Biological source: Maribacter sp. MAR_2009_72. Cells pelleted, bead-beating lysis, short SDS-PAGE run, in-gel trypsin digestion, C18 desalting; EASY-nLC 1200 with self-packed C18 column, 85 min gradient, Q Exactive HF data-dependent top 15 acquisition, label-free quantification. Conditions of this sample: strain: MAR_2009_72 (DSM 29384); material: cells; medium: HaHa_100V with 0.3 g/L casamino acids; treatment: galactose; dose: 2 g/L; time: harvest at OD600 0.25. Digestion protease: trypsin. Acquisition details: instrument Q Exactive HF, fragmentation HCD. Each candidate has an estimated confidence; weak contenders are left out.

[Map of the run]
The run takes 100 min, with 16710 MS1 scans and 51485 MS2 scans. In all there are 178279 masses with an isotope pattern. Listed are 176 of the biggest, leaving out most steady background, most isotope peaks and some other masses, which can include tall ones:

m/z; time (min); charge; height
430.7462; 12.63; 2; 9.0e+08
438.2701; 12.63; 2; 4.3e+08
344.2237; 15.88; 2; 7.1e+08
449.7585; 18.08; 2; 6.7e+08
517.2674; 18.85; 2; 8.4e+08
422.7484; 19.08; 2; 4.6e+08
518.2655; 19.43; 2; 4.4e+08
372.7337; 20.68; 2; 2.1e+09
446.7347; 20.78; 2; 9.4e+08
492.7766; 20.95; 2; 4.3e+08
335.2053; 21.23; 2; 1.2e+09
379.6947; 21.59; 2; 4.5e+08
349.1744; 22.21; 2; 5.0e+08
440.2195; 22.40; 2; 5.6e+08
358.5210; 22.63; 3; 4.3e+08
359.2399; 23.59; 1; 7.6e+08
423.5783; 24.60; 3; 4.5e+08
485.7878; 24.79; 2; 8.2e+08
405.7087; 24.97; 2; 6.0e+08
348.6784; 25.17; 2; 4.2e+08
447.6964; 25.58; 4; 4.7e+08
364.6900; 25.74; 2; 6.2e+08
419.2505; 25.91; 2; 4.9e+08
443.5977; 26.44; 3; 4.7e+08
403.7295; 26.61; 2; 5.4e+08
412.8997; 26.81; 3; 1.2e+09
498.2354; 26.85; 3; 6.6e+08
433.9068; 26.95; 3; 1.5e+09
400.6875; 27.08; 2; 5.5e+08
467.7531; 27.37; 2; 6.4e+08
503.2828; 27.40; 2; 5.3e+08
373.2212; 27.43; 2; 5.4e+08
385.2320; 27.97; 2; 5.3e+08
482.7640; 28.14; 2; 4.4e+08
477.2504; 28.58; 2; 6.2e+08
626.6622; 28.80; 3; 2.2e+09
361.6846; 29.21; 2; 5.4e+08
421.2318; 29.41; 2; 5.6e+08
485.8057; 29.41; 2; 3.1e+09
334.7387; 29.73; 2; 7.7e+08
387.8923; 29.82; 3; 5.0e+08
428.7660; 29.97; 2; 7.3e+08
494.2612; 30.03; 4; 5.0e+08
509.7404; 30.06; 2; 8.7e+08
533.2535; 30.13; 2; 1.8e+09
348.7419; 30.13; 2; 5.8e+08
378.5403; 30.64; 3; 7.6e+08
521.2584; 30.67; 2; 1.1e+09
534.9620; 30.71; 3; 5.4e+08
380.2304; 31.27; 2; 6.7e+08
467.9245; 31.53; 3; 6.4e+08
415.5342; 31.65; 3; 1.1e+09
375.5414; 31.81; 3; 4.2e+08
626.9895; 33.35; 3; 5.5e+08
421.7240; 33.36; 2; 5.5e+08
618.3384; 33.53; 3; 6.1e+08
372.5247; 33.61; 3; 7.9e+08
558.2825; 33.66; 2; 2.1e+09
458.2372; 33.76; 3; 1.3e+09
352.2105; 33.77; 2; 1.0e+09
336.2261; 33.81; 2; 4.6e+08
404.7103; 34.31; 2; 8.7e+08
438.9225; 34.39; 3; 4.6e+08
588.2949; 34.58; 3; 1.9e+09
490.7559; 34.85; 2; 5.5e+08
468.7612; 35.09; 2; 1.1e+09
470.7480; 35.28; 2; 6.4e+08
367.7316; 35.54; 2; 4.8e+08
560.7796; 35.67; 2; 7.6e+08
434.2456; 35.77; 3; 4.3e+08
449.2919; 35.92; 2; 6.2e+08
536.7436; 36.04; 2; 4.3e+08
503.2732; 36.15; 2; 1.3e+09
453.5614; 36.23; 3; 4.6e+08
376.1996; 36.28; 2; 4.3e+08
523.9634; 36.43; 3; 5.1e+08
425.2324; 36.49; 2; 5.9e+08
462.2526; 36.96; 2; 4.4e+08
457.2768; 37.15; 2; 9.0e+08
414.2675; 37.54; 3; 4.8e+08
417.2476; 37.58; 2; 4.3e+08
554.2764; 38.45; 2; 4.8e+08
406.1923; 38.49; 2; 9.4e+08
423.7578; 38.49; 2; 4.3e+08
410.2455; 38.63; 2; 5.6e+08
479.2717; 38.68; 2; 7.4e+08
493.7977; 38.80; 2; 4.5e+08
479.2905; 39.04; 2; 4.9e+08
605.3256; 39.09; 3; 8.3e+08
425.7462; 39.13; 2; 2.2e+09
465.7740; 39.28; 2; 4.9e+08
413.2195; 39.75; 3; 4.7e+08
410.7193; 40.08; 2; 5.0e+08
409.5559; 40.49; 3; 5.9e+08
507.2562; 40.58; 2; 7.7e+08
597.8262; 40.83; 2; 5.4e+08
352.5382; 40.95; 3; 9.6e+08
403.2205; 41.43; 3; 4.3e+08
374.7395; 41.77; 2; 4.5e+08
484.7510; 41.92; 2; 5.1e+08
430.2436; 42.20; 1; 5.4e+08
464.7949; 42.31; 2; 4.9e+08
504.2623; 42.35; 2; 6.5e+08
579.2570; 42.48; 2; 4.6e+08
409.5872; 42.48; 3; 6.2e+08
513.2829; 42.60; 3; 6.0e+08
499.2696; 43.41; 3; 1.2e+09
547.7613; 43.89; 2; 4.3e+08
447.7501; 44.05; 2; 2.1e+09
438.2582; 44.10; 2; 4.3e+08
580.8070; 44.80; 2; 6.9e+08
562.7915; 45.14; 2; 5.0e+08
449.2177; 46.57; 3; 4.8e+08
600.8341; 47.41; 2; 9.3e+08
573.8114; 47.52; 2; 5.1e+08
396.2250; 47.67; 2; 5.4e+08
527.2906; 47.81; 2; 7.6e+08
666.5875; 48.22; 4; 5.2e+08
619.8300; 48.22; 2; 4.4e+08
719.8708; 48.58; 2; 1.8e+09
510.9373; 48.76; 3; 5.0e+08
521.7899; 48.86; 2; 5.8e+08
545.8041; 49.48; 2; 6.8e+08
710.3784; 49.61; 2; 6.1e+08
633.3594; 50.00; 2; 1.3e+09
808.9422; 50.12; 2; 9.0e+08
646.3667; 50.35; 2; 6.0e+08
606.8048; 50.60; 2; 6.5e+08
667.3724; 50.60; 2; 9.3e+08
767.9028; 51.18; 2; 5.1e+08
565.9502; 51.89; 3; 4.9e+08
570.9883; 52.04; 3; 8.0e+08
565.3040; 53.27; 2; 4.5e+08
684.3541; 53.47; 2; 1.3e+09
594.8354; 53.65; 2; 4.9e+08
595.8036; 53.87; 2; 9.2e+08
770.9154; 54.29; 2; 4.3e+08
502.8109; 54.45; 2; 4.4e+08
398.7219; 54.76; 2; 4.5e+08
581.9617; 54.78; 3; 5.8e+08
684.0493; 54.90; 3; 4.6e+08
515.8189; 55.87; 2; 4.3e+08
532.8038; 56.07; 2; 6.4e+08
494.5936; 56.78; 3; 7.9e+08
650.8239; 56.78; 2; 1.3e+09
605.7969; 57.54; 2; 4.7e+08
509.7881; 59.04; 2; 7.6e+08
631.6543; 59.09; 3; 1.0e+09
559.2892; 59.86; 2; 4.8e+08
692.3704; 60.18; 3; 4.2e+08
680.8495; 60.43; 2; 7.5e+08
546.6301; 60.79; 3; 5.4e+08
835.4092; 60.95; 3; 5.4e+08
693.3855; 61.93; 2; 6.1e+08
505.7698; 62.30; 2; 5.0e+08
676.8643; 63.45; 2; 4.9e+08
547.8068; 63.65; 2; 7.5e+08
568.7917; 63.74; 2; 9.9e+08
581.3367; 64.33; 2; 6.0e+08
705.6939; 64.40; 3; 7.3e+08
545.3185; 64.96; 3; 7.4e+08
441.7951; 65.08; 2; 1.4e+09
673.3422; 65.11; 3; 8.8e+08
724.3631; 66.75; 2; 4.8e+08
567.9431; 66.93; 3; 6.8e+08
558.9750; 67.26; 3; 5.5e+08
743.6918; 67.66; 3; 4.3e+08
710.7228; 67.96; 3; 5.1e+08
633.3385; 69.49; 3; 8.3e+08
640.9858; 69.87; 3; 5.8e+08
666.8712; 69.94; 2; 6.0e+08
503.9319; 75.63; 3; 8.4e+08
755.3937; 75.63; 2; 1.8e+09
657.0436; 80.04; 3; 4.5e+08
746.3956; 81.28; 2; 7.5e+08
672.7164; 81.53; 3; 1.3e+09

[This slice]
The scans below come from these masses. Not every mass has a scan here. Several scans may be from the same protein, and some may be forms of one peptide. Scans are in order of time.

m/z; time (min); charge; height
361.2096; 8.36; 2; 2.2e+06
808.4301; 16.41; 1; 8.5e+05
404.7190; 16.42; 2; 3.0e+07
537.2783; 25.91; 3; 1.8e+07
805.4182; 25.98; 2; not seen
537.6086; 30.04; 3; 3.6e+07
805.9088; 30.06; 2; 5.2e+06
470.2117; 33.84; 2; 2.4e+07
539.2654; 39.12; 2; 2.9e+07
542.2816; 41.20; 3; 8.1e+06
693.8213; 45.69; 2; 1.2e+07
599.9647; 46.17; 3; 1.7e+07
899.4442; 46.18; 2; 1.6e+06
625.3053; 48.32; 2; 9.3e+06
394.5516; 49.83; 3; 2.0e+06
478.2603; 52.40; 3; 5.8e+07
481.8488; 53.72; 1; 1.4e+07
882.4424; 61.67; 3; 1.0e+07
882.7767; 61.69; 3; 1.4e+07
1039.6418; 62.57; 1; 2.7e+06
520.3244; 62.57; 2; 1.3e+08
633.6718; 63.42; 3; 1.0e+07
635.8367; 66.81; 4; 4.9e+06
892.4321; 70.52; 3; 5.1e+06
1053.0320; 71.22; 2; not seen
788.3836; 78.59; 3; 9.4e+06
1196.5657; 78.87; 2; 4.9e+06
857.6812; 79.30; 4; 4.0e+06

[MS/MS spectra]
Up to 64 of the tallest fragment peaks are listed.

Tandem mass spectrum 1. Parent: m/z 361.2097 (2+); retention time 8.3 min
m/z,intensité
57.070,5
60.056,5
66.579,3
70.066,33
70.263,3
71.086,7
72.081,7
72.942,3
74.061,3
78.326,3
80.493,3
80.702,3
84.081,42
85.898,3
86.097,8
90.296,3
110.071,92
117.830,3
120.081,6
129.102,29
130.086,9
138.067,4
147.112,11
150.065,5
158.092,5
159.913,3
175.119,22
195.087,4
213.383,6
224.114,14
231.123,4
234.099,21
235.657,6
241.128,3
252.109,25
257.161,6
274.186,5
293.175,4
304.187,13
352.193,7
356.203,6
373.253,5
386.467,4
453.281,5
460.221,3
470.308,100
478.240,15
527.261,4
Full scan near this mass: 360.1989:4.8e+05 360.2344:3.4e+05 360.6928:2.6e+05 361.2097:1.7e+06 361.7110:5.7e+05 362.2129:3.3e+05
Proposed peptide: GGHPVVR [very high]
Protein: Leucine--tRNA ligase (leuS, A0ABY0UZJ3, Maribacter dokdonensis)
Peak assignments: 175.119 -> y1; 274.186 -> y2; 373.253 -> y3; 470.308 -> y4; 235.657 -> y4^2; 304.187 -> y5^2; 252.109 -> b3; 158.092 -> y1-NH3; 257.161 -> y2-NH3; 453.281 -> y4-NH3; 234.099 -> b3-H2O; 224.114 -> a3; 195.087 -> internal GH; 70.066 -> imm(P); 72.081 -> imm(V); 110.071 -> imm(H)

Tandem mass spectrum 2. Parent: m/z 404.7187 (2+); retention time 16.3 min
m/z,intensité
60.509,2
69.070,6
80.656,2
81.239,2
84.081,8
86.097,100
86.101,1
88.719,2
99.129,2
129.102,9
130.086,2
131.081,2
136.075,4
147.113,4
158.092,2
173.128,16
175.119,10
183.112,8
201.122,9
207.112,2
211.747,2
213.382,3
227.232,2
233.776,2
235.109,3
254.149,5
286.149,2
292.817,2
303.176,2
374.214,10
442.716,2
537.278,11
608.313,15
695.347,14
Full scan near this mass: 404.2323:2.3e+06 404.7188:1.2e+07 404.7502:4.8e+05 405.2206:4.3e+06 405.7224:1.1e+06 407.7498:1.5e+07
Proposed peptide: ISAYAQR [very high]
Protein: Leucine--tRNA ligase (leuS, A0ABY0UZJ3, Maribacter dokdonensis)
Peak assignments: 175.119 -> y1; 303.176 -> y2; 374.214 -> y3; 537.278 -> y4; 608.313 -> y5; 695.347 -> y6; 201.122 -> b2; 158.092 -> y1-NH3; 286.149 -> y2-NH3; 183.112 -> b2-H2O; 254.149 -> b3-H2O; 173.128 -> a2; 207.112 -> internal AY-CO; 235.109 -> internal AY; 86.097 -> imm(L/I); 136.075 -> imm(Y)

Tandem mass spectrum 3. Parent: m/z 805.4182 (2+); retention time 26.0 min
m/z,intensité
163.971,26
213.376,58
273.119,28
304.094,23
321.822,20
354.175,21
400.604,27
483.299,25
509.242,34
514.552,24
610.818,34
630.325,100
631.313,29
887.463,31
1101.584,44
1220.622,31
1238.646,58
Proposed peptide: GNTVHTIGSLPTNGNK [high]
Peak assignments: 630.325 -> y6; 887.463 -> y9; 1101.584 -> y11; 1238.646 -> y12; 273.119 -> b3; 509.242 -> b5; 1220.622 -> y12-H2O; 610.818 -> y12-H2O^2; 354.175 -> b4-H2O

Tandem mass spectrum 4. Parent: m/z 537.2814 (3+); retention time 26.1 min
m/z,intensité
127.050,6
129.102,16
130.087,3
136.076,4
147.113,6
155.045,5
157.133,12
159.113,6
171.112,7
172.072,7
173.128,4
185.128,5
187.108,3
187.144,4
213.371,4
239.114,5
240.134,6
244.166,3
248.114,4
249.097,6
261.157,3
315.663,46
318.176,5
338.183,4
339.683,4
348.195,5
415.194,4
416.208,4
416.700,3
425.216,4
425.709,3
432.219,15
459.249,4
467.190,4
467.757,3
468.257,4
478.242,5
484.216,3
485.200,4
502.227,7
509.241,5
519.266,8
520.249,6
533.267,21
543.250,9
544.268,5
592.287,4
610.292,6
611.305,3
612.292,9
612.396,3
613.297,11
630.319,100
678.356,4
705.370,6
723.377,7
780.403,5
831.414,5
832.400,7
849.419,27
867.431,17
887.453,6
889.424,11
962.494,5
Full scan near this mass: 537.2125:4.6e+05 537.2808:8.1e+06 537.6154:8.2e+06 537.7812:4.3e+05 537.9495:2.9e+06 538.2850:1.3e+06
The same neutral mass as scan 3, in a different charge state and at about the same time. Recurring here: that scan's b5, y6 and y9.
Proposed peptide: GNTVHTIGSLPTNGNK [very high]
Peak assignments: 147.113 -> y1; 261.157 -> y2; 318.176 -> y3; 432.219 -> y4; 533.267 -> y5; 630.319 -> y6; 315.663 -> y6^2; 887.453 -> y9; 172.072 -> b2; 509.241 -> b5; 610.292 -> b6; 723.377 -> b7; 780.403 -> b8; 867.431 -> b9; 129.102 -> y1-H2O; 130.087 -> y1-NH3; 415.194 -> y4-NH3; 613.297 -> y6-NH3; 611.305 -> y12-NH3^2; 155.045 -> b2-NH3; 592.287 -> b6-H2O; 705.370 -> b7-H2O; 849.419 -> b9-H2O; 425.216 -> b9-H2O^2; 425.709 -> b9-NH3^2; 962.494 -> b10-H2O; 171.112 -> internal IG; 239.114 -> internal HT; 338.183 -> internal TVH; 484.216 -> internal PTNGN

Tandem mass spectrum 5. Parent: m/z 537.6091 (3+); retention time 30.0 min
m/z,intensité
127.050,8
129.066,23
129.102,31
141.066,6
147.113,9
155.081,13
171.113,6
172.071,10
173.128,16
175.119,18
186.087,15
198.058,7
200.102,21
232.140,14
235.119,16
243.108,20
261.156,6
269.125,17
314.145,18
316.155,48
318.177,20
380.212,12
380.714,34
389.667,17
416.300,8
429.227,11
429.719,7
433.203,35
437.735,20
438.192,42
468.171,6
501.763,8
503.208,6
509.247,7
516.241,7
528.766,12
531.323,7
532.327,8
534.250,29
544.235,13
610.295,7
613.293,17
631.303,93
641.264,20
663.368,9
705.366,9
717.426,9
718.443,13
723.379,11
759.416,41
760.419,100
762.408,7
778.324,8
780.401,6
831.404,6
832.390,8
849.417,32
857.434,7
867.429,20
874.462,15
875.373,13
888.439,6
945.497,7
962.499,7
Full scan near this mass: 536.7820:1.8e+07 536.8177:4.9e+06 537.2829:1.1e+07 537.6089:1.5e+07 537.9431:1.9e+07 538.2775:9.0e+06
Compared with scan 4, the neutral mass is about 0.98 Da heavier. Shared peaks include scan 4's b5, b6, b7, b8, b9, y1, y2 and y3. Shifted by that mass, divided by the ion's charge: that scan's y4 to 433.203, y5 to 534.250, y6 to 631.303, y6^2 to 316.155, y9 to 888.439.
Proposed peptide: GNTVHTIGSLPTN[+0.9840]GNK [very high]
Peak assignments: 147.113 -> y1; 261.156 -> y2; 318.177 -> y3; 433.203 -> y4; 534.250 -> y5; 631.303 -> y6; 316.155 -> y6^2; 888.439 -> y9; 172.071 -> b2; 509.247 -> b5; 610.295 -> b6; 723.379 -> b7; 780.401 -> b8; 867.429 -> b9; 129.102 -> y1-H2O; 516.241 -> y5-H2O; 613.293 -> y6-H2O; 705.366 -> b7-H2O; 849.417 -> b9-H2O; 962.499 -> b10-H2O

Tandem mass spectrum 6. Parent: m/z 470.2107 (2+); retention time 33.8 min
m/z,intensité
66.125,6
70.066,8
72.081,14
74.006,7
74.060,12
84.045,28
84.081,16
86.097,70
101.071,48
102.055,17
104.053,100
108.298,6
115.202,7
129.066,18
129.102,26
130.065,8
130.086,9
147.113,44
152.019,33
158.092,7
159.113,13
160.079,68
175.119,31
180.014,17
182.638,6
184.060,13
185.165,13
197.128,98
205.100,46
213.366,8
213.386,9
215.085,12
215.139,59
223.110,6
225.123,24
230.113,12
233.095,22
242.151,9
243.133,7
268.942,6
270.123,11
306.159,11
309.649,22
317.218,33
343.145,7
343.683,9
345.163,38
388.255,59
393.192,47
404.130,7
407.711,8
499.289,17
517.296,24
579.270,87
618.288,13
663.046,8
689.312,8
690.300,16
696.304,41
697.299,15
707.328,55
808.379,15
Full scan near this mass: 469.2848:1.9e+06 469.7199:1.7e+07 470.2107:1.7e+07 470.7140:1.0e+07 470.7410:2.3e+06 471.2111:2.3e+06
Proposed peptide: MTQWSMR [very high]
Protein: Leucine--tRNA ligase (leuS, A0ABY0UZJ3, Maribacter dokdonensis)
Peak assignments: 175.119 -> y1; 306.159 -> y2; 393.192 -> y3; 579.270 -> y4; 707.328 -> y5; 808.379 -> y6; 233.095 -> b2; 158.092 -> y1-NH3; 689.312 -> y5-H2O; 690.300 -> y5-NH3; 345.163 -> y5-H2O^2; 215.085 -> b2-H2O; 343.145 -> b3-H2O; 205.100 -> a2; 74.060 -> imm(T); 84.045 -> imm(Q-NH3); 101.071 -> imm(Q); 104.053 -> imm(M)

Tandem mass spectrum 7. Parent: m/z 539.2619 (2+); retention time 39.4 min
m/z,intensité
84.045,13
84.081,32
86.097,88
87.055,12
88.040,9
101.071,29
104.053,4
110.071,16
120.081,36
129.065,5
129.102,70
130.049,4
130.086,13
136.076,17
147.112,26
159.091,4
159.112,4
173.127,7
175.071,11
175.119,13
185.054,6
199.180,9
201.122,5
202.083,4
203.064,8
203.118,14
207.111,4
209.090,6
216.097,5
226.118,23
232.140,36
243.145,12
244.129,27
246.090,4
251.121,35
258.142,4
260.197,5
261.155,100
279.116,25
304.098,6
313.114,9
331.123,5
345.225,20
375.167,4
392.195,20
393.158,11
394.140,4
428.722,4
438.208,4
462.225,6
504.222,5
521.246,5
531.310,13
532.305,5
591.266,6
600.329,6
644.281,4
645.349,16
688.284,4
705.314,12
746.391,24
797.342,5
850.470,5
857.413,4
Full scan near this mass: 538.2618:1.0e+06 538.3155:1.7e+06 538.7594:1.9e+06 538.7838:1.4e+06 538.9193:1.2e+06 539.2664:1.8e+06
Proposed peptide: DSQTNWIGR at M+1 [very high]
Protein: Leucine--tRNA ligase (leuS, A0ABY0UZJ3, Maribacter dokdonensis)
Peak assignments: 175.119 -> y1; 232.140 -> y2; 345.225 -> y3; 531.310 -> y4; 645.349 -> y5; 746.391 -> y6; 203.064 -> b2; 331.123 -> b3; 857.413 -> y7-NH3; 428.722 -> y7-H2O^2; 185.054 -> b2-H2O; 313.114 -> b3-H2O; 88.040 -> a1; 175.071 -> a2; 84.045 -> imm(Q-NH3); 86.097 -> imm(L/I); 87.055 -> imm(N); 101.071 -> imm(Q); 159.091 -> imm(W)

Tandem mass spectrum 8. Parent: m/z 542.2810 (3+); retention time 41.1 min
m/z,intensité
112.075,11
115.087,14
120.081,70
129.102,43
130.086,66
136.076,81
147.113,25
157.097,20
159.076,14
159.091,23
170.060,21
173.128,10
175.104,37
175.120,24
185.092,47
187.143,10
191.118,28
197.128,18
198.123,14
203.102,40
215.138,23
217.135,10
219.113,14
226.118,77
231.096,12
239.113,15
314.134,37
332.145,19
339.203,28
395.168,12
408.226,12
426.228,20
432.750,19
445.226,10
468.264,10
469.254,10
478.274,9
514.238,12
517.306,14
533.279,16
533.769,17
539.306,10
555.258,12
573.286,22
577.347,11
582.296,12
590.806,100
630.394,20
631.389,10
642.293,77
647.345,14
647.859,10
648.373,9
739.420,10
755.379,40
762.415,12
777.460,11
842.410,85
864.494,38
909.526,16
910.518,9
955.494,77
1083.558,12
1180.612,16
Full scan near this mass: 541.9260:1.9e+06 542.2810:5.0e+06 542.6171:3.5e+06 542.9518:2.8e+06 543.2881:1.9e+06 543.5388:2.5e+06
Proposed peptide: TTELPQLSISENHR [very high]
Peak assignments: 175.120 -> y1; 426.228 -> y3; 555.258 -> y4; 642.293 -> y5; 755.379 -> y6; 842.410 -> y7; 955.494 -> y8; 1083.558 -> y9; 1180.612 -> y10; 590.806 -> y10^2; 647.345 -> y11^2; 203.102 -> b2; 332.145 -> b3; 445.226 -> b4; 469.254 -> y8-H2O^2; 533.279 -> y9-H2O^2; 533.769 -> y9-NH3^2; 582.296 -> y10-NH3^2; 185.092 -> b2-H2O; 314.134 -> b3-H2O; 175.104 -> a2; 198.123 -> internal PQ-CO; 226.118 -> internal PQ; 231.096 -> internal TE; 339.203 -> internal LPQ

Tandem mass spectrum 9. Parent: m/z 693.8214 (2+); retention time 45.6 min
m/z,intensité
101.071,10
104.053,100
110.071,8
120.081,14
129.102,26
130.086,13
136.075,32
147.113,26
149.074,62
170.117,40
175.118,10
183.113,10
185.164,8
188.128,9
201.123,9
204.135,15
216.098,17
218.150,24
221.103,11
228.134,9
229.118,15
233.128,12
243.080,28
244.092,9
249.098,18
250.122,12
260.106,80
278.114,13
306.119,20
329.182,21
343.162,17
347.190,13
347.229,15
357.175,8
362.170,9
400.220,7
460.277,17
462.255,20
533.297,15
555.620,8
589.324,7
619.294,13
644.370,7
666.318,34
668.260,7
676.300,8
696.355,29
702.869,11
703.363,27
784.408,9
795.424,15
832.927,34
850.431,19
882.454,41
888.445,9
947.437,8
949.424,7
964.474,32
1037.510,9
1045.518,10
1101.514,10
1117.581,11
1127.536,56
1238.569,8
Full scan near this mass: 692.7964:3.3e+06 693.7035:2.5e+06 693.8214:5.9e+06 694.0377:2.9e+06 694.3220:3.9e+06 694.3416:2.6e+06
Proposed peptide: MQYNFNEIEAK [very high]
Protein: Leucine--tRNA ligase (leuS, A0ABY0UZJ3, Maribacter dokdonensis)
Peak assignments: 147.113 -> y1; 218.150 -> y2; 347.190 -> y3; 460.277 -> y4; 589.324 -> y5; 703.363 -> y6; 850.431 -> y7; 964.474 -> y8; 1127.536 -> y9; 260.106 -> b2; 129.102 -> y1-H2O; 130.086 -> y1-NH3; 201.123 -> y2-NH3; 329.182 -> y3-H2O; 1238.569 -> y10-NH3; 619.294 -> y10-H2O^2; 243.080 -> b2-NH3; 216.098 -> internal NE-CO; 244.092 -> internal NE; 278.114 -> internal YN; 357.175 -> internal NEI; 101.071 -> imm(Q); 104.053 -> imm(M); 120.081 -> imm(F); 136.075 -> imm(Y)

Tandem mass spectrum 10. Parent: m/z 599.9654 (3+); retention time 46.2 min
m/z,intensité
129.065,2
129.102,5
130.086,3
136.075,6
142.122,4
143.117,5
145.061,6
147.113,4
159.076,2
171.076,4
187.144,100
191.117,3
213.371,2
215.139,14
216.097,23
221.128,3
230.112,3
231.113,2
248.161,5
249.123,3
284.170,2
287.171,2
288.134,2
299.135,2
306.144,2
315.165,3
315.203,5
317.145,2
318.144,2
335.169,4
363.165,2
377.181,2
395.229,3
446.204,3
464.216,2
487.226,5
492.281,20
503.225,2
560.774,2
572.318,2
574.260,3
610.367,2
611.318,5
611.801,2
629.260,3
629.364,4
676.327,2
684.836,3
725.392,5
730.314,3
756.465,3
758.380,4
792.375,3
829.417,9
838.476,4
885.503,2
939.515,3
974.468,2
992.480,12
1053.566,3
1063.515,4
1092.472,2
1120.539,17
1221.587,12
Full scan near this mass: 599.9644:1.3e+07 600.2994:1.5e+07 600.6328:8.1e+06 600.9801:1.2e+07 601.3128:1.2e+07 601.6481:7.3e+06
Proposed peptide: TISGAFTGAYAEHPFTK [very high]
Protein: Leucine--tRNA ligase (leuS, A0ABY0UZJ3, Maribacter dokdonensis)
Peak assignments: 147.113 -> y1; 248.161 -> y2; 395.229 -> y3; 492.281 -> y4; 758.380 -> y6; 829.417 -> y7; 992.480 -> y8; 1063.515 -> y9; 1120.539 -> y10; 560.774 -> y10^2; 1221.587 -> y11; 684.836 -> y12^2; 792.375 -> y15^2; 215.139 -> b2; 129.102 -> y1-H2O; 130.086 -> y1-NH3; 974.468 -> y8-H2O; 187.144 -> a2; 129.065 -> internal GA; 145.061 -> internal SG; 159.076 -> internal TG; 216.097 -> internal SGA; 221.128 -> internal FT-CO; 230.112 -> internal TGA; 231.113 -> internal FT-H2O; 249.123 -> internal FT; 288.134 -> internal FTG-H2O; 306.144 -> internal FTG; 363.165 -> internal SGAF; 377.181 -> internal GAFT; 136.075 -> imm(Y)

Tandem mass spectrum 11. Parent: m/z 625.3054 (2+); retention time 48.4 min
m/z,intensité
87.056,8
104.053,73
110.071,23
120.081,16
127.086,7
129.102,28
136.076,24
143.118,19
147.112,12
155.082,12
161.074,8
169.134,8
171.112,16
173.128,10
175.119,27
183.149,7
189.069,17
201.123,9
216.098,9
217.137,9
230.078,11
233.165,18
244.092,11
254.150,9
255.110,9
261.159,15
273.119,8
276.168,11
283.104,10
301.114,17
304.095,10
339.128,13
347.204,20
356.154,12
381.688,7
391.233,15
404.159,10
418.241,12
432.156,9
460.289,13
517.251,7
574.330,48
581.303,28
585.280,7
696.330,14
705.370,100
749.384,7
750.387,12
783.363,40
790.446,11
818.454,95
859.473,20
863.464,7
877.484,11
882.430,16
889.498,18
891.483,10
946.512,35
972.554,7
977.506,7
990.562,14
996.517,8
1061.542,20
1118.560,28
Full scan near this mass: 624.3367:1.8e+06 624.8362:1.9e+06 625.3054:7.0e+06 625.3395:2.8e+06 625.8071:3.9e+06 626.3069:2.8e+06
Proposed peptide: MGDGALMNIATR [very high]
Protein: Calcineurin-like phosphoesterase (SAMN05192545_3833, A0ABY0UZZ6, Maribacter dokdonensis)
Peak assignments: 175.119 -> y1; 276.168 -> y2; 347.204 -> y3; 460.289 -> y4; 574.330 -> y5; 705.370 -> y6; 818.454 -> y7; 889.498 -> y8; 946.512 -> y9; 1061.542 -> y10; 1118.560 -> y11; 189.069 -> b2; 304.095 -> b3; 432.156 -> b5; 161.074 -> a2; 404.159 -> a5; 230.078 -> internal GDG; 244.092 -> internal DGA; 301.114 -> internal GDGA; 87.056 -> imm(N); 104.053 -> imm(M)

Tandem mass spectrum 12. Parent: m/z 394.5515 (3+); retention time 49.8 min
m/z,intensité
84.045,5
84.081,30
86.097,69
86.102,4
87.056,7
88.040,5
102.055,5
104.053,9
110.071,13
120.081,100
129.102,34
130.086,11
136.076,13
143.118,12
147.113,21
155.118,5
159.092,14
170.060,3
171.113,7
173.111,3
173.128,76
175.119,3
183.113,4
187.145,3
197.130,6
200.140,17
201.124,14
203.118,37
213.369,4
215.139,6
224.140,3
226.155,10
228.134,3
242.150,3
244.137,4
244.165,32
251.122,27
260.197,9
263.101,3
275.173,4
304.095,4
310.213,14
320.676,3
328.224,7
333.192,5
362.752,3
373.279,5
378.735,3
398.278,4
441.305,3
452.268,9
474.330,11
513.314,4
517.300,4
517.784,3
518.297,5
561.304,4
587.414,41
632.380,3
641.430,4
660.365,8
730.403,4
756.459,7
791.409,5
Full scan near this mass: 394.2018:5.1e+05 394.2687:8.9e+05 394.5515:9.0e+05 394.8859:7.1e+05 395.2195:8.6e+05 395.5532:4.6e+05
Proposed peptide: FMFDKGLVPK [very high]
Protein: Leucine--tRNA ligase (leuS, A0ABY0UZJ3, Maribacter dokdonensis)
Peak assignments: 147.113 -> y1; 244.165 -> y2; 641.430 -> y6; 756.459 -> y7; 378.735 -> y7^2; 452.268 -> y8^2; 517.784 -> y9^2; 129.102 -> y1-H2O; 130.086 -> y1-NH3; 226.155 -> y2-H2O; 251.122 -> a2; 310.213 -> internal LVP; 398.278 -> internal KGLV; 84.081 -> imm(K-NH3); 86.097 -> imm(L/I); 88.040 -> imm(D); 104.053 -> imm(M); 120.081 -> imm(F)

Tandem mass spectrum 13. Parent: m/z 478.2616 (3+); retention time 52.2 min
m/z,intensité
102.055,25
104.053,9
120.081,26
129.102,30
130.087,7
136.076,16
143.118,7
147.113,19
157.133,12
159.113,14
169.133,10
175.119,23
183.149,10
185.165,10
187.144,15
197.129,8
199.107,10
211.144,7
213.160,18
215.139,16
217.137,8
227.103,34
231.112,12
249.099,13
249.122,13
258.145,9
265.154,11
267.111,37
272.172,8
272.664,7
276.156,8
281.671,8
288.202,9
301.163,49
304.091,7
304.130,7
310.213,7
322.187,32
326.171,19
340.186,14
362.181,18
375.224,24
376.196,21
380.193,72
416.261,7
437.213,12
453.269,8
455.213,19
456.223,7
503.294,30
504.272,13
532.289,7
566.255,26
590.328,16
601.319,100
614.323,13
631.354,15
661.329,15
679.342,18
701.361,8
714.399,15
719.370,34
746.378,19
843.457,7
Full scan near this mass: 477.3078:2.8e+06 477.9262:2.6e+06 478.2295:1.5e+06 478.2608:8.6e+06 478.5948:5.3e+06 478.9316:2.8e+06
Proposed peptide: EHLPIELPEVEK [very high]
Protein: Leucine--tRNA ligase (leuS, A0ABY0UZJ3, Maribacter dokdonensis)
Peak assignments: 147.113 -> y1; 276.156 -> y2; 375.224 -> y3; 504.272 -> y4; 601.319 -> y5; 301.163 -> y5^2; 714.399 -> y6; 843.457 -> y7; 267.111 -> b2; 380.193 -> b3; 590.328 -> b5; 719.370 -> b6; 129.102 -> y1-H2O; 130.087 -> y1-NH3; 258.145 -> y2-H2O; 249.099 -> b2-H2O; 362.181 -> b3-H2O; 701.361 -> b6-H2O; 102.055 -> a1; 183.149 -> internal LP-CO; 199.107 -> internal PE-CO; 211.144 -> internal LP; 227.103 -> internal PE; 326.171 -> internal PEV; 340.186 -> internal PIE; 453.269 -> internal LPIE; 455.213 -> internal PEVE

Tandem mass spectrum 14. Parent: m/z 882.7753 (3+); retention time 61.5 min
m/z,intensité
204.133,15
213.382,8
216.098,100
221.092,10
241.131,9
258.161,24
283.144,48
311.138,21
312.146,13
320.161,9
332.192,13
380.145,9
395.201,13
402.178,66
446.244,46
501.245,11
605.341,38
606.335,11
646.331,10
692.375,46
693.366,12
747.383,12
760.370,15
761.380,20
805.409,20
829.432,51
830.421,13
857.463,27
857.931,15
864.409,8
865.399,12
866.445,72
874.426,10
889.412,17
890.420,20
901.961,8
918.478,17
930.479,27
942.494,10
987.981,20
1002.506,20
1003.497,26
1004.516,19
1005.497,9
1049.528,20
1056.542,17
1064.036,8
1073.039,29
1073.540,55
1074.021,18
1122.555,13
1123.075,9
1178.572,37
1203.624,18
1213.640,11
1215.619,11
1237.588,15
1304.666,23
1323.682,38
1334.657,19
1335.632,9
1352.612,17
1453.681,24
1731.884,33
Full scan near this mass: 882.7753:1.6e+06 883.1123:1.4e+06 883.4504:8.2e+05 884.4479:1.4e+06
Proposed peptide: SQWVGLDGAPTTQTFNIHSPIGYR at M+1 [very high]
Peak assignments: 395.201 -> y3; 605.341 -> y5; 692.375 -> y6; 829.432 -> y7; 1203.624 -> y10; 1304.666 -> y11; 1731.884 -> y15; 866.445 -> y15^2; 901.961 -> y16^2; 930.479 -> y17^2; 987.981 -> y18^2; 1073.039 -> y20^2; 1215.619 -> y22^2; 216.098 -> b2; 402.178 -> b3; 501.245 -> b4; 857.931 -> y15-NH3^2; 1064.036 -> y20-H2O^2; 221.092 -> internal GY; 1073.540 -> y20^2+i

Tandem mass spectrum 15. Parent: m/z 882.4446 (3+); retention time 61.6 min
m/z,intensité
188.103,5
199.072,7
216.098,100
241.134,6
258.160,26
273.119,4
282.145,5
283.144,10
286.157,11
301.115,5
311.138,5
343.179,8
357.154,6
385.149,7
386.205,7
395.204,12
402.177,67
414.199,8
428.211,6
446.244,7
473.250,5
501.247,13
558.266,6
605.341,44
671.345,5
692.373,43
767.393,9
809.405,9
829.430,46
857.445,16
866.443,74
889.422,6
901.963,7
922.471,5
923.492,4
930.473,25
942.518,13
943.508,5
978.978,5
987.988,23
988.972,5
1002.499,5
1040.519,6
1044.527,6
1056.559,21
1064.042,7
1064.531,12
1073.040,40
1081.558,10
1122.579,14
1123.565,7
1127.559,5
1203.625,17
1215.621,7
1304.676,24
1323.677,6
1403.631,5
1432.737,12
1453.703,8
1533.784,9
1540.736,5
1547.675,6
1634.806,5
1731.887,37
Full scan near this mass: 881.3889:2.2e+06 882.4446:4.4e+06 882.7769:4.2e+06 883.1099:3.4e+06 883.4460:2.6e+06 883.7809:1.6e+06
Proposed peptide: SQWVGLDGAPTTQTFNIHSPIGYR [very high]
Peak assignments: 395.204 -> y3; 605.341 -> y5; 692.373 -> y6; 829.430 -> y7; 942.518 -> y8; 1056.559 -> y9; 1203.625 -> y10; 1304.676 -> y11; 1432.737 -> y12; 1533.784 -> y13; 767.393 -> y13^2; 1731.887 -> y15; 866.443 -> y15^2; 901.963 -> y16^2; 930.473 -> y17^2; 987.988 -> y18^2; 1044.527 -> y19^2; 1073.040 -> y20^2; 1122.579 -> y21^2; 1215.621 -> y22^2; 216.098 -> b2; 402.177 -> b3; 501.247 -> b4; 558.266 -> b5; 671.345 -> b6; 809.405 -> y14-NH3^2; 857.445 -> y15-H2O^2; 978.978 -> y18-H2O^2; 1064.042 -> y20-H2O^2; 1064.531 -> y20-NH3^2; 199.072 -> b2-NH3; 385.149 -> b3-NH3; 188.103 -> a2; 473.250 -> a4; 258.160 -> internal WV-CO; 286.157 -> internal WV; 343.179 -> internal WVG; 428.211 -> internal PTTQ

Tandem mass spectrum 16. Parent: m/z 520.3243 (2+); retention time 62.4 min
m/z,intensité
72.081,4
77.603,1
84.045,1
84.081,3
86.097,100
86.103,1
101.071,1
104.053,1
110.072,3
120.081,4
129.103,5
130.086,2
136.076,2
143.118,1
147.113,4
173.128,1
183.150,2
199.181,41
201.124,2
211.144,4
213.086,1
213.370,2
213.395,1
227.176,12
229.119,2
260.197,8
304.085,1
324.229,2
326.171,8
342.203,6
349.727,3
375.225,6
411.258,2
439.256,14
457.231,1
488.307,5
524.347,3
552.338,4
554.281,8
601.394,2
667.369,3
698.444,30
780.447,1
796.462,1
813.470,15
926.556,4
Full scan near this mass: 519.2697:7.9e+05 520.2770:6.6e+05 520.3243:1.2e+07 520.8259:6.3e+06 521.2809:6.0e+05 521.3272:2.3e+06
Proposed peptide: ILDPLIDIK [very high]
Peak assignments: 147.113 -> y1; 260.197 -> y2; 375.225 -> y3; 488.307 -> y4; 601.394 -> y5; 698.444 -> y6; 349.727 -> y6^2; 813.470 -> y7; 926.556 -> y8; 227.176 -> b2; 342.203 -> b3; 439.256 -> b4; 552.338 -> b5; 780.447 -> b7; 129.103 -> y1-H2O; 130.086 -> y1-NH3; 199.181 -> a2; 411.258 -> a4; 524.347 -> a5; 183.150 -> internal PL-CO; 201.124 -> internal LD-CO; 211.144 -> internal PL; 213.086 -> internal DP; 229.119 -> internal LD; 324.229 -> internal PLI; 326.171 -> internal LDP; 84.081 -> imm(K-NH3); 86.097 -> imm(L/I)

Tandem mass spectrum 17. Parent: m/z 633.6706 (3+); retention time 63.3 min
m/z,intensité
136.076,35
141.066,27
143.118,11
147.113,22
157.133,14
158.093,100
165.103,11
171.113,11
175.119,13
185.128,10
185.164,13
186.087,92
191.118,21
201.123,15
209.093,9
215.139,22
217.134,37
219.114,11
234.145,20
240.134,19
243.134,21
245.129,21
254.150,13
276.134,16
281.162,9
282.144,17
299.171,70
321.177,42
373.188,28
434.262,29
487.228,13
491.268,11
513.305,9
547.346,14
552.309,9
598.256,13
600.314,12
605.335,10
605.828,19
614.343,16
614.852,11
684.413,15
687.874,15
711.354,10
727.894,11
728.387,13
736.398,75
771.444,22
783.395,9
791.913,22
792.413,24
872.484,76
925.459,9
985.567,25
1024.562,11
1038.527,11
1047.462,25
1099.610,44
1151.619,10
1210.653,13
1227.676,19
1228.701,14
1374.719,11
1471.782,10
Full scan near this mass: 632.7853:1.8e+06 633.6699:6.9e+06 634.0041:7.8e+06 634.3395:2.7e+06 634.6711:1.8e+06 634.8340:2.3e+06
Proposed peptide: NAIEPFQNITSHILSSK [very high]
Peak assignments: 147.113 -> y1; 234.145 -> y2; 321.177 -> y3; 434.262 -> y4; 547.346 -> y5; 771.444 -> y7; 872.484 -> y8; 985.567 -> y9; 1099.610 -> y10; 1227.676 -> y11; 614.343 -> y11^2; 687.874 -> y12^2; 1471.782 -> y13; 736.398 -> y13^2; 186.087 -> b2; 299.171 -> b3; 1210.653 -> y11-NH3; 605.335 -> y11-H2O^2; 605.828 -> y11-NH3^2; 791.913 -> y14-H2O^2; 792.413 -> y14-NH3^2; 281.162 -> b3-H2O; 282.144 -> b3-NH3; 158.093 -> a2; 157.133 -> internal AI-CO; 185.128 -> internal AI; 201.123 -> internal LS; 215.139 -> internal IT; 217.134 -> internal PF-CO; 243.134 -> internal IE; 245.129 -> internal PF; 276.134 -> internal FQ; 373.188 -> internal PFQ; 487.228 -> internal PFQN; 600.314 -> internal PFQNI

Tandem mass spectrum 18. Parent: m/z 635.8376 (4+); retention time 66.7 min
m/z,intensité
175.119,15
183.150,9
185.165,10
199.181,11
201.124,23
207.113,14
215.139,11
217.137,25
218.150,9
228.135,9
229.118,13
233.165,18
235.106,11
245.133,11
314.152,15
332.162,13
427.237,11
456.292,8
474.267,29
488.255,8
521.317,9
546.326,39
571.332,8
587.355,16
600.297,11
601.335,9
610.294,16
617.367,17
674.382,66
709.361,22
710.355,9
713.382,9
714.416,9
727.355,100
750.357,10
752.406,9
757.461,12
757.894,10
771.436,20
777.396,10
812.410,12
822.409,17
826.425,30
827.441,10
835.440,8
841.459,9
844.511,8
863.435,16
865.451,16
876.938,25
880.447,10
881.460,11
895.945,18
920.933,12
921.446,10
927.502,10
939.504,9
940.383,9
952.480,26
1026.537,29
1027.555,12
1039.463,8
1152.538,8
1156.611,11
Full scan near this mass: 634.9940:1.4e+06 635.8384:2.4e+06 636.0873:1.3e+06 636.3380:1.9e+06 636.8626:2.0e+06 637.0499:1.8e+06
Proposed peptide: MKLDILVFGAHPDDAELGAGGTIAK at M+1 [high]
Protein: Bacillithiol biosynthesis deacetylase BshB1 (SAMN05192545_1605, A0ABY0UEL3, Maribacter dokdonensis)
Peak assignments: 218.150 -> y2; 546.326 -> y6; 617.367 -> y7; 674.382 -> y8; 1026.537 -> y21^2; 488.255 -> b4; 601.335 -> b5; 714.416 -> b6; 812.410 -> b15^2; 876.938 -> b16^2; 201.124 -> y2-NH3; 600.297 -> y13-H2O^2

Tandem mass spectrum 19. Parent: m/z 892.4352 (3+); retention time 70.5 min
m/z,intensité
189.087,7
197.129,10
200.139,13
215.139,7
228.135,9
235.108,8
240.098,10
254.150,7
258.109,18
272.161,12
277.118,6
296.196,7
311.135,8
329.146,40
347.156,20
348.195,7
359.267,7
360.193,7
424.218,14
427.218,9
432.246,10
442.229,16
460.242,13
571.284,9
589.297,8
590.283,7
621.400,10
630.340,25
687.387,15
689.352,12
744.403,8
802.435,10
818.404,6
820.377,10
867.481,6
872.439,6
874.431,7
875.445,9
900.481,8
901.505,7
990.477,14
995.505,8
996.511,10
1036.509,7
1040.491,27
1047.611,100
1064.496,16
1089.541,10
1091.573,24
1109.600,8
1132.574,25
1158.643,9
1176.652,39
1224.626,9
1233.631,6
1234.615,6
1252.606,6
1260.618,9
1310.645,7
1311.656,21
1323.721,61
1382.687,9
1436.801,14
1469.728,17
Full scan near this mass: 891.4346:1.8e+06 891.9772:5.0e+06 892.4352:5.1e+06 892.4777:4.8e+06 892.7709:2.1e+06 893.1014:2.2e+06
Proposed peptide: QRYWGEPFPVYYVDGMPQMIAK [high]
Protein: Leucine--tRNA ligase (leuS, A0ABY0UZJ3, Maribacter dokdonensis)
Peak assignments: 687.387 -> y6; 875.445 -> y8; 990.477 -> y9; 1089.541 -> y10; 1252.606 -> y11; 820.377 -> b6; 1064.496 -> b8; 1260.618 -> b10; 200.139 -> y2-H2O
Further peaks fit a co-eluting peptide: STSALFEPTLDYVIVK, charge 2, m/z 891.98; its peaks: 189.087 -> b2; 347.156 -> b4; 359.267 -> y3; 460.242 -> b5; 621.400 -> y5; 1047.611 -> y9; 1176.652 -> y10; 1323.721 -> y11; 1436.801 -> y12

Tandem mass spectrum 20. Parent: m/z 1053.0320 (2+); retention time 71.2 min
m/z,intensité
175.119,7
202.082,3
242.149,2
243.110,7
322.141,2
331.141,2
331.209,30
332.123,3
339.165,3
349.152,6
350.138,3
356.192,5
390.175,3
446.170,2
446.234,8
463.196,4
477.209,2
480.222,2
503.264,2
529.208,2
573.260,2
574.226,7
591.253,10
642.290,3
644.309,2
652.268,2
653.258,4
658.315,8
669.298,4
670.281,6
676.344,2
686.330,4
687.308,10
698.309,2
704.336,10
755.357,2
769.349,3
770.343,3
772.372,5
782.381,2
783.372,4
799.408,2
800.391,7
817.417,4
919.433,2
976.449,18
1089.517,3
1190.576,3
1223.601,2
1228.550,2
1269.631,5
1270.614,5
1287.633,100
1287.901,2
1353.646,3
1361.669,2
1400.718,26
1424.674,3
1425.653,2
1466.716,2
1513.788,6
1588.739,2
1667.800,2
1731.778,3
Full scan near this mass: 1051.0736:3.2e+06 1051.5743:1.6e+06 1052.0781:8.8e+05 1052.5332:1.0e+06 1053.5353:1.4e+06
Proposed peptide: NSFNQIIPTIGFNPDDGVR at M+1 [very high]
Protein: Calcineurin-like phosphoesterase (SAMN05192545_3833, A0ABY0UZZ6, Maribacter dokdonensis)
Peak assignments: 175.119 -> y1; 331.209 -> y3; 446.234 -> y4; 658.315 -> y6; 772.372 -> y7; 919.433 -> y8; 976.449 -> y9; 1089.517 -> y10; 1190.576 -> y11; 1287.633 -> y12; 644.309 -> y12^2; 1400.718 -> y13; 1513.788 -> y14; 202.082 -> b2; 349.152 -> b3; 463.196 -> b4; 591.253 -> b5; 704.336 -> b6; 817.417 -> b7; 480.222 -> y9-NH3^2; 1269.631 -> y12-H2O; 1270.614 -> y12-NH3; 331.141 -> b3-H2O; 332.123 -> b3-NH3; 446.170 -> b4-NH3; 574.226 -> b5-NH3; 686.330 -> b6-H2O; 687.308 -> b6-NH3; 799.408 -> b7-H2O; 800.391 -> b7-NH3; 676.344 -> a6; 242.149 -> internal QI; 243.110 -> internal NQ; 356.192 -> internal NQI; 390.175 -> internal FNQ; 477.209 -> internal SFNQ; 503.264 -> internal FNQI

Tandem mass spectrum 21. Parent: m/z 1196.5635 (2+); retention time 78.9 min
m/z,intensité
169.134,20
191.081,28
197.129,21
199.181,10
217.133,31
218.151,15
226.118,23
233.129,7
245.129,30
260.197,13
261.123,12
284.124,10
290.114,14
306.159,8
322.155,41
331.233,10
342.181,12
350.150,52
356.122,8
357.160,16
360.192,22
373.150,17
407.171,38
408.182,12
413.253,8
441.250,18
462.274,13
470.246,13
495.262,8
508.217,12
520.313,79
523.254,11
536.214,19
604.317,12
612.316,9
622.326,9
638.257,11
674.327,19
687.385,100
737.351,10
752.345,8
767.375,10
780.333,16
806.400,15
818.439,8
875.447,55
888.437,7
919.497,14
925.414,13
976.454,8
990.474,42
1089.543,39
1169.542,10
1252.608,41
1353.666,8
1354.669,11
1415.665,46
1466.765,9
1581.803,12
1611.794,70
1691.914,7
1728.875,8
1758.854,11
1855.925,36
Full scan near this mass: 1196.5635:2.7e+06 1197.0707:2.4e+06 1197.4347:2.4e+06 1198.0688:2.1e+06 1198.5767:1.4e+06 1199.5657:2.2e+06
Proposed peptide: YWGEPFPVYYVDGMPQMIAK at M+1 [very high]
Protein: Leucine--tRNA ligase (leuS, A0ABY0UZJ3, Maribacter dokdonensis)
Peak assignments: 218.151 -> y2; 331.233 -> y3; 462.274 -> y4; 687.385 -> y6; 875.447 -> y8; 990.474 -> y9; 1089.543 -> y10; 1252.608 -> y11; 1415.665 -> y12; 1611.794 -> y14; 806.400 -> y14^2; 1758.854 -> y15; 1855.925 -> y16; 350.150 -> b2; 407.171 -> b3; 536.214 -> b4; 780.333 -> b6; 976.454 -> b8; 322.155 -> a2; 508.217 -> a4; 169.134 -> internal PV-CO; 197.129 -> internal PV; 217.133 -> internal PF-CO; 226.118 -> internal PQ; 245.129 -> internal PF; 284.124 -> internal GEP; 342.181 -> internal PFP; 357.160 -> internal MPQ; 360.192 -> internal PVY; 373.150 -> internal WGE; 441.250 -> internal PFPV; 470.246 -> internal PQMI; 523.254 -> internal PVYY; 604.317 -> internal PFPVY; 622.326 -> internal PVYYV; 737.351 -> internal PVYYVD; 767.375 -> internal PFPVYY

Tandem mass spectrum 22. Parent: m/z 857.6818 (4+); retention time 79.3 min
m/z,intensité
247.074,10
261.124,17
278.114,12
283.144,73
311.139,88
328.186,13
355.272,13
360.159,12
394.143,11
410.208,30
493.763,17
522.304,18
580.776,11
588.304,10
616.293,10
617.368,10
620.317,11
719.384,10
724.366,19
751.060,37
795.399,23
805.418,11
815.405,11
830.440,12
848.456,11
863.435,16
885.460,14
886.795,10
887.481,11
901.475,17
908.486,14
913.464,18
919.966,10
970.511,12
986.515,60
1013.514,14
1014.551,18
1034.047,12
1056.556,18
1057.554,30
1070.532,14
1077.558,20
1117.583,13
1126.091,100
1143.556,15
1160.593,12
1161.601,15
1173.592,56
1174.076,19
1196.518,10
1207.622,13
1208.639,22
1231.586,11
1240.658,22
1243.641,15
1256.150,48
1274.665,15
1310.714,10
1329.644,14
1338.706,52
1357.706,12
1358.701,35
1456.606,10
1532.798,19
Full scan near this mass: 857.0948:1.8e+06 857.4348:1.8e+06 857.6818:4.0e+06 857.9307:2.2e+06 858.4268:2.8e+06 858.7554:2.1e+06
Proposed peptide: FYVLDMFPYPSGAGLHVGHPLGYIASDIYAR at M+1 [high]
Protein: Leucine--tRNA ligase (leuS, A0ABY0UZJ3, Maribacter dokdonensis)
Peak assignments: 522.304 -> y4; 724.366 -> y6; 795.399 -> y7; 908.486 -> y8; 1338.706 -> y12; 1532.798 -> y14; 1034.047 -> y20^2; 1077.558 -> y21^2; 1126.091 -> y22^2; 751.060 -> y22^3; 1207.622 -> y23^2; 805.418 -> y23^3; 1256.150 -> y24^2; 886.795 -> y25^3; 311.139 -> b2; 410.208 -> b3; 1117.583 -> y22-NH3^2; 620.317 -> b5-H2O; 283.144 -> a2; 247.074 -> internal DM; 261.124 -> internal PY; 328.186 -> internal VLD; 360.159 -> internal LDM; 394.143 -> internal DMF

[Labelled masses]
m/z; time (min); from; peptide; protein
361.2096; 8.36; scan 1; GGHPVVR; leuS
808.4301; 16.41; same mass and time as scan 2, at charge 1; ISAYAQR; leuS
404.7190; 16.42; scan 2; ISAYAQR; leuS
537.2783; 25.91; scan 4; GNTVHTIGSLPTNGNK; -
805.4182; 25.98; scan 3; GNTVHTIGSLPTNGNK; -
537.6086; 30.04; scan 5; GNTVHTIGSLPTN[+0.9840]GNK; -
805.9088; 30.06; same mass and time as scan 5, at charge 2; GNTVHTIGSLPTN[+0.9840]GNK; -
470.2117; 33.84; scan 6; MTQWSMR; leuS
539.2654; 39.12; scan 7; DSQTNWIGR at M+1; leuS
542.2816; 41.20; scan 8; TTELPQLSISENHR; -
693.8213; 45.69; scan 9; MQYNFNEIEAK; leuS
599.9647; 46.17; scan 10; TISGAFTGAYAEHPFTK; leuS
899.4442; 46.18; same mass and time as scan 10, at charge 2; TISGAFTGAYAEHPFTK; leuS
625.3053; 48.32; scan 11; MGDGALMNIATR; Calcineurin-like phosphoesterase (A0ABY0UZZ6)
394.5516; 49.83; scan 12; FMFDKGLVPK; leuS
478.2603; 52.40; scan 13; EHLPIELPEVEK; leuS
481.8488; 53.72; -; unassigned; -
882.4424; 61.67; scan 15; SQWVGLDGAPTTQTFNIHSPIGYR; -
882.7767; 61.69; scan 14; SQWVGLDGAPTTQTFNIHSPIGYR at M+1; -
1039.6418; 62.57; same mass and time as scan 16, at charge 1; ILDPLIDIK; -
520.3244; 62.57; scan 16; ILDPLIDIK; -
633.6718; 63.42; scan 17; NAIEPFQNITSHILSSK; -
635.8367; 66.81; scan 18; MKLDILVFGAHPDDAELGAGGTIAK at M+1; Bacillithiol biosynthesis deacetylase BshB1 (A0ABY0UEL3)
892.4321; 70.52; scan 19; QRYWGEPFPVYYVDGMPQMIAK; leuS
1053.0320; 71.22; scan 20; NSFNQIIPTIGFNPDDGVR at M+1; Calcineurin-like phosphoesterase (A0ABY0UZZ6)
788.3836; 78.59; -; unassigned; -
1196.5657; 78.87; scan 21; YWGEPFPVYYVDGMPQMIAK at M+1; leuS
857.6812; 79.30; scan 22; FYVLDMFPYPSGAGLHVGHPLGYIASDIYAR at M+1; leuS

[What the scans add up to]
- Scans 1, 2, 6, 7, 9, 10, 12, 13, 19, 21 and 22: 11 peptides of Leucine--tRNA ligase (leuS, A0ABY0UZJ3, Maribacter dokdonensis). These scans cover residues 1-11, 33-63, 236-242, 245-258, 274-282, 357-373, 480-513 and 615-624 of its 1042 residues.
- Scans 11 and 20: 2 peptides of Calcineurin-like phosphoesterase (SAMN05192545_3833, A0ABY0UZZ6, Maribacter dokdonensis). These scans cover residues 648-659 and 894-912 of its 1240 residues.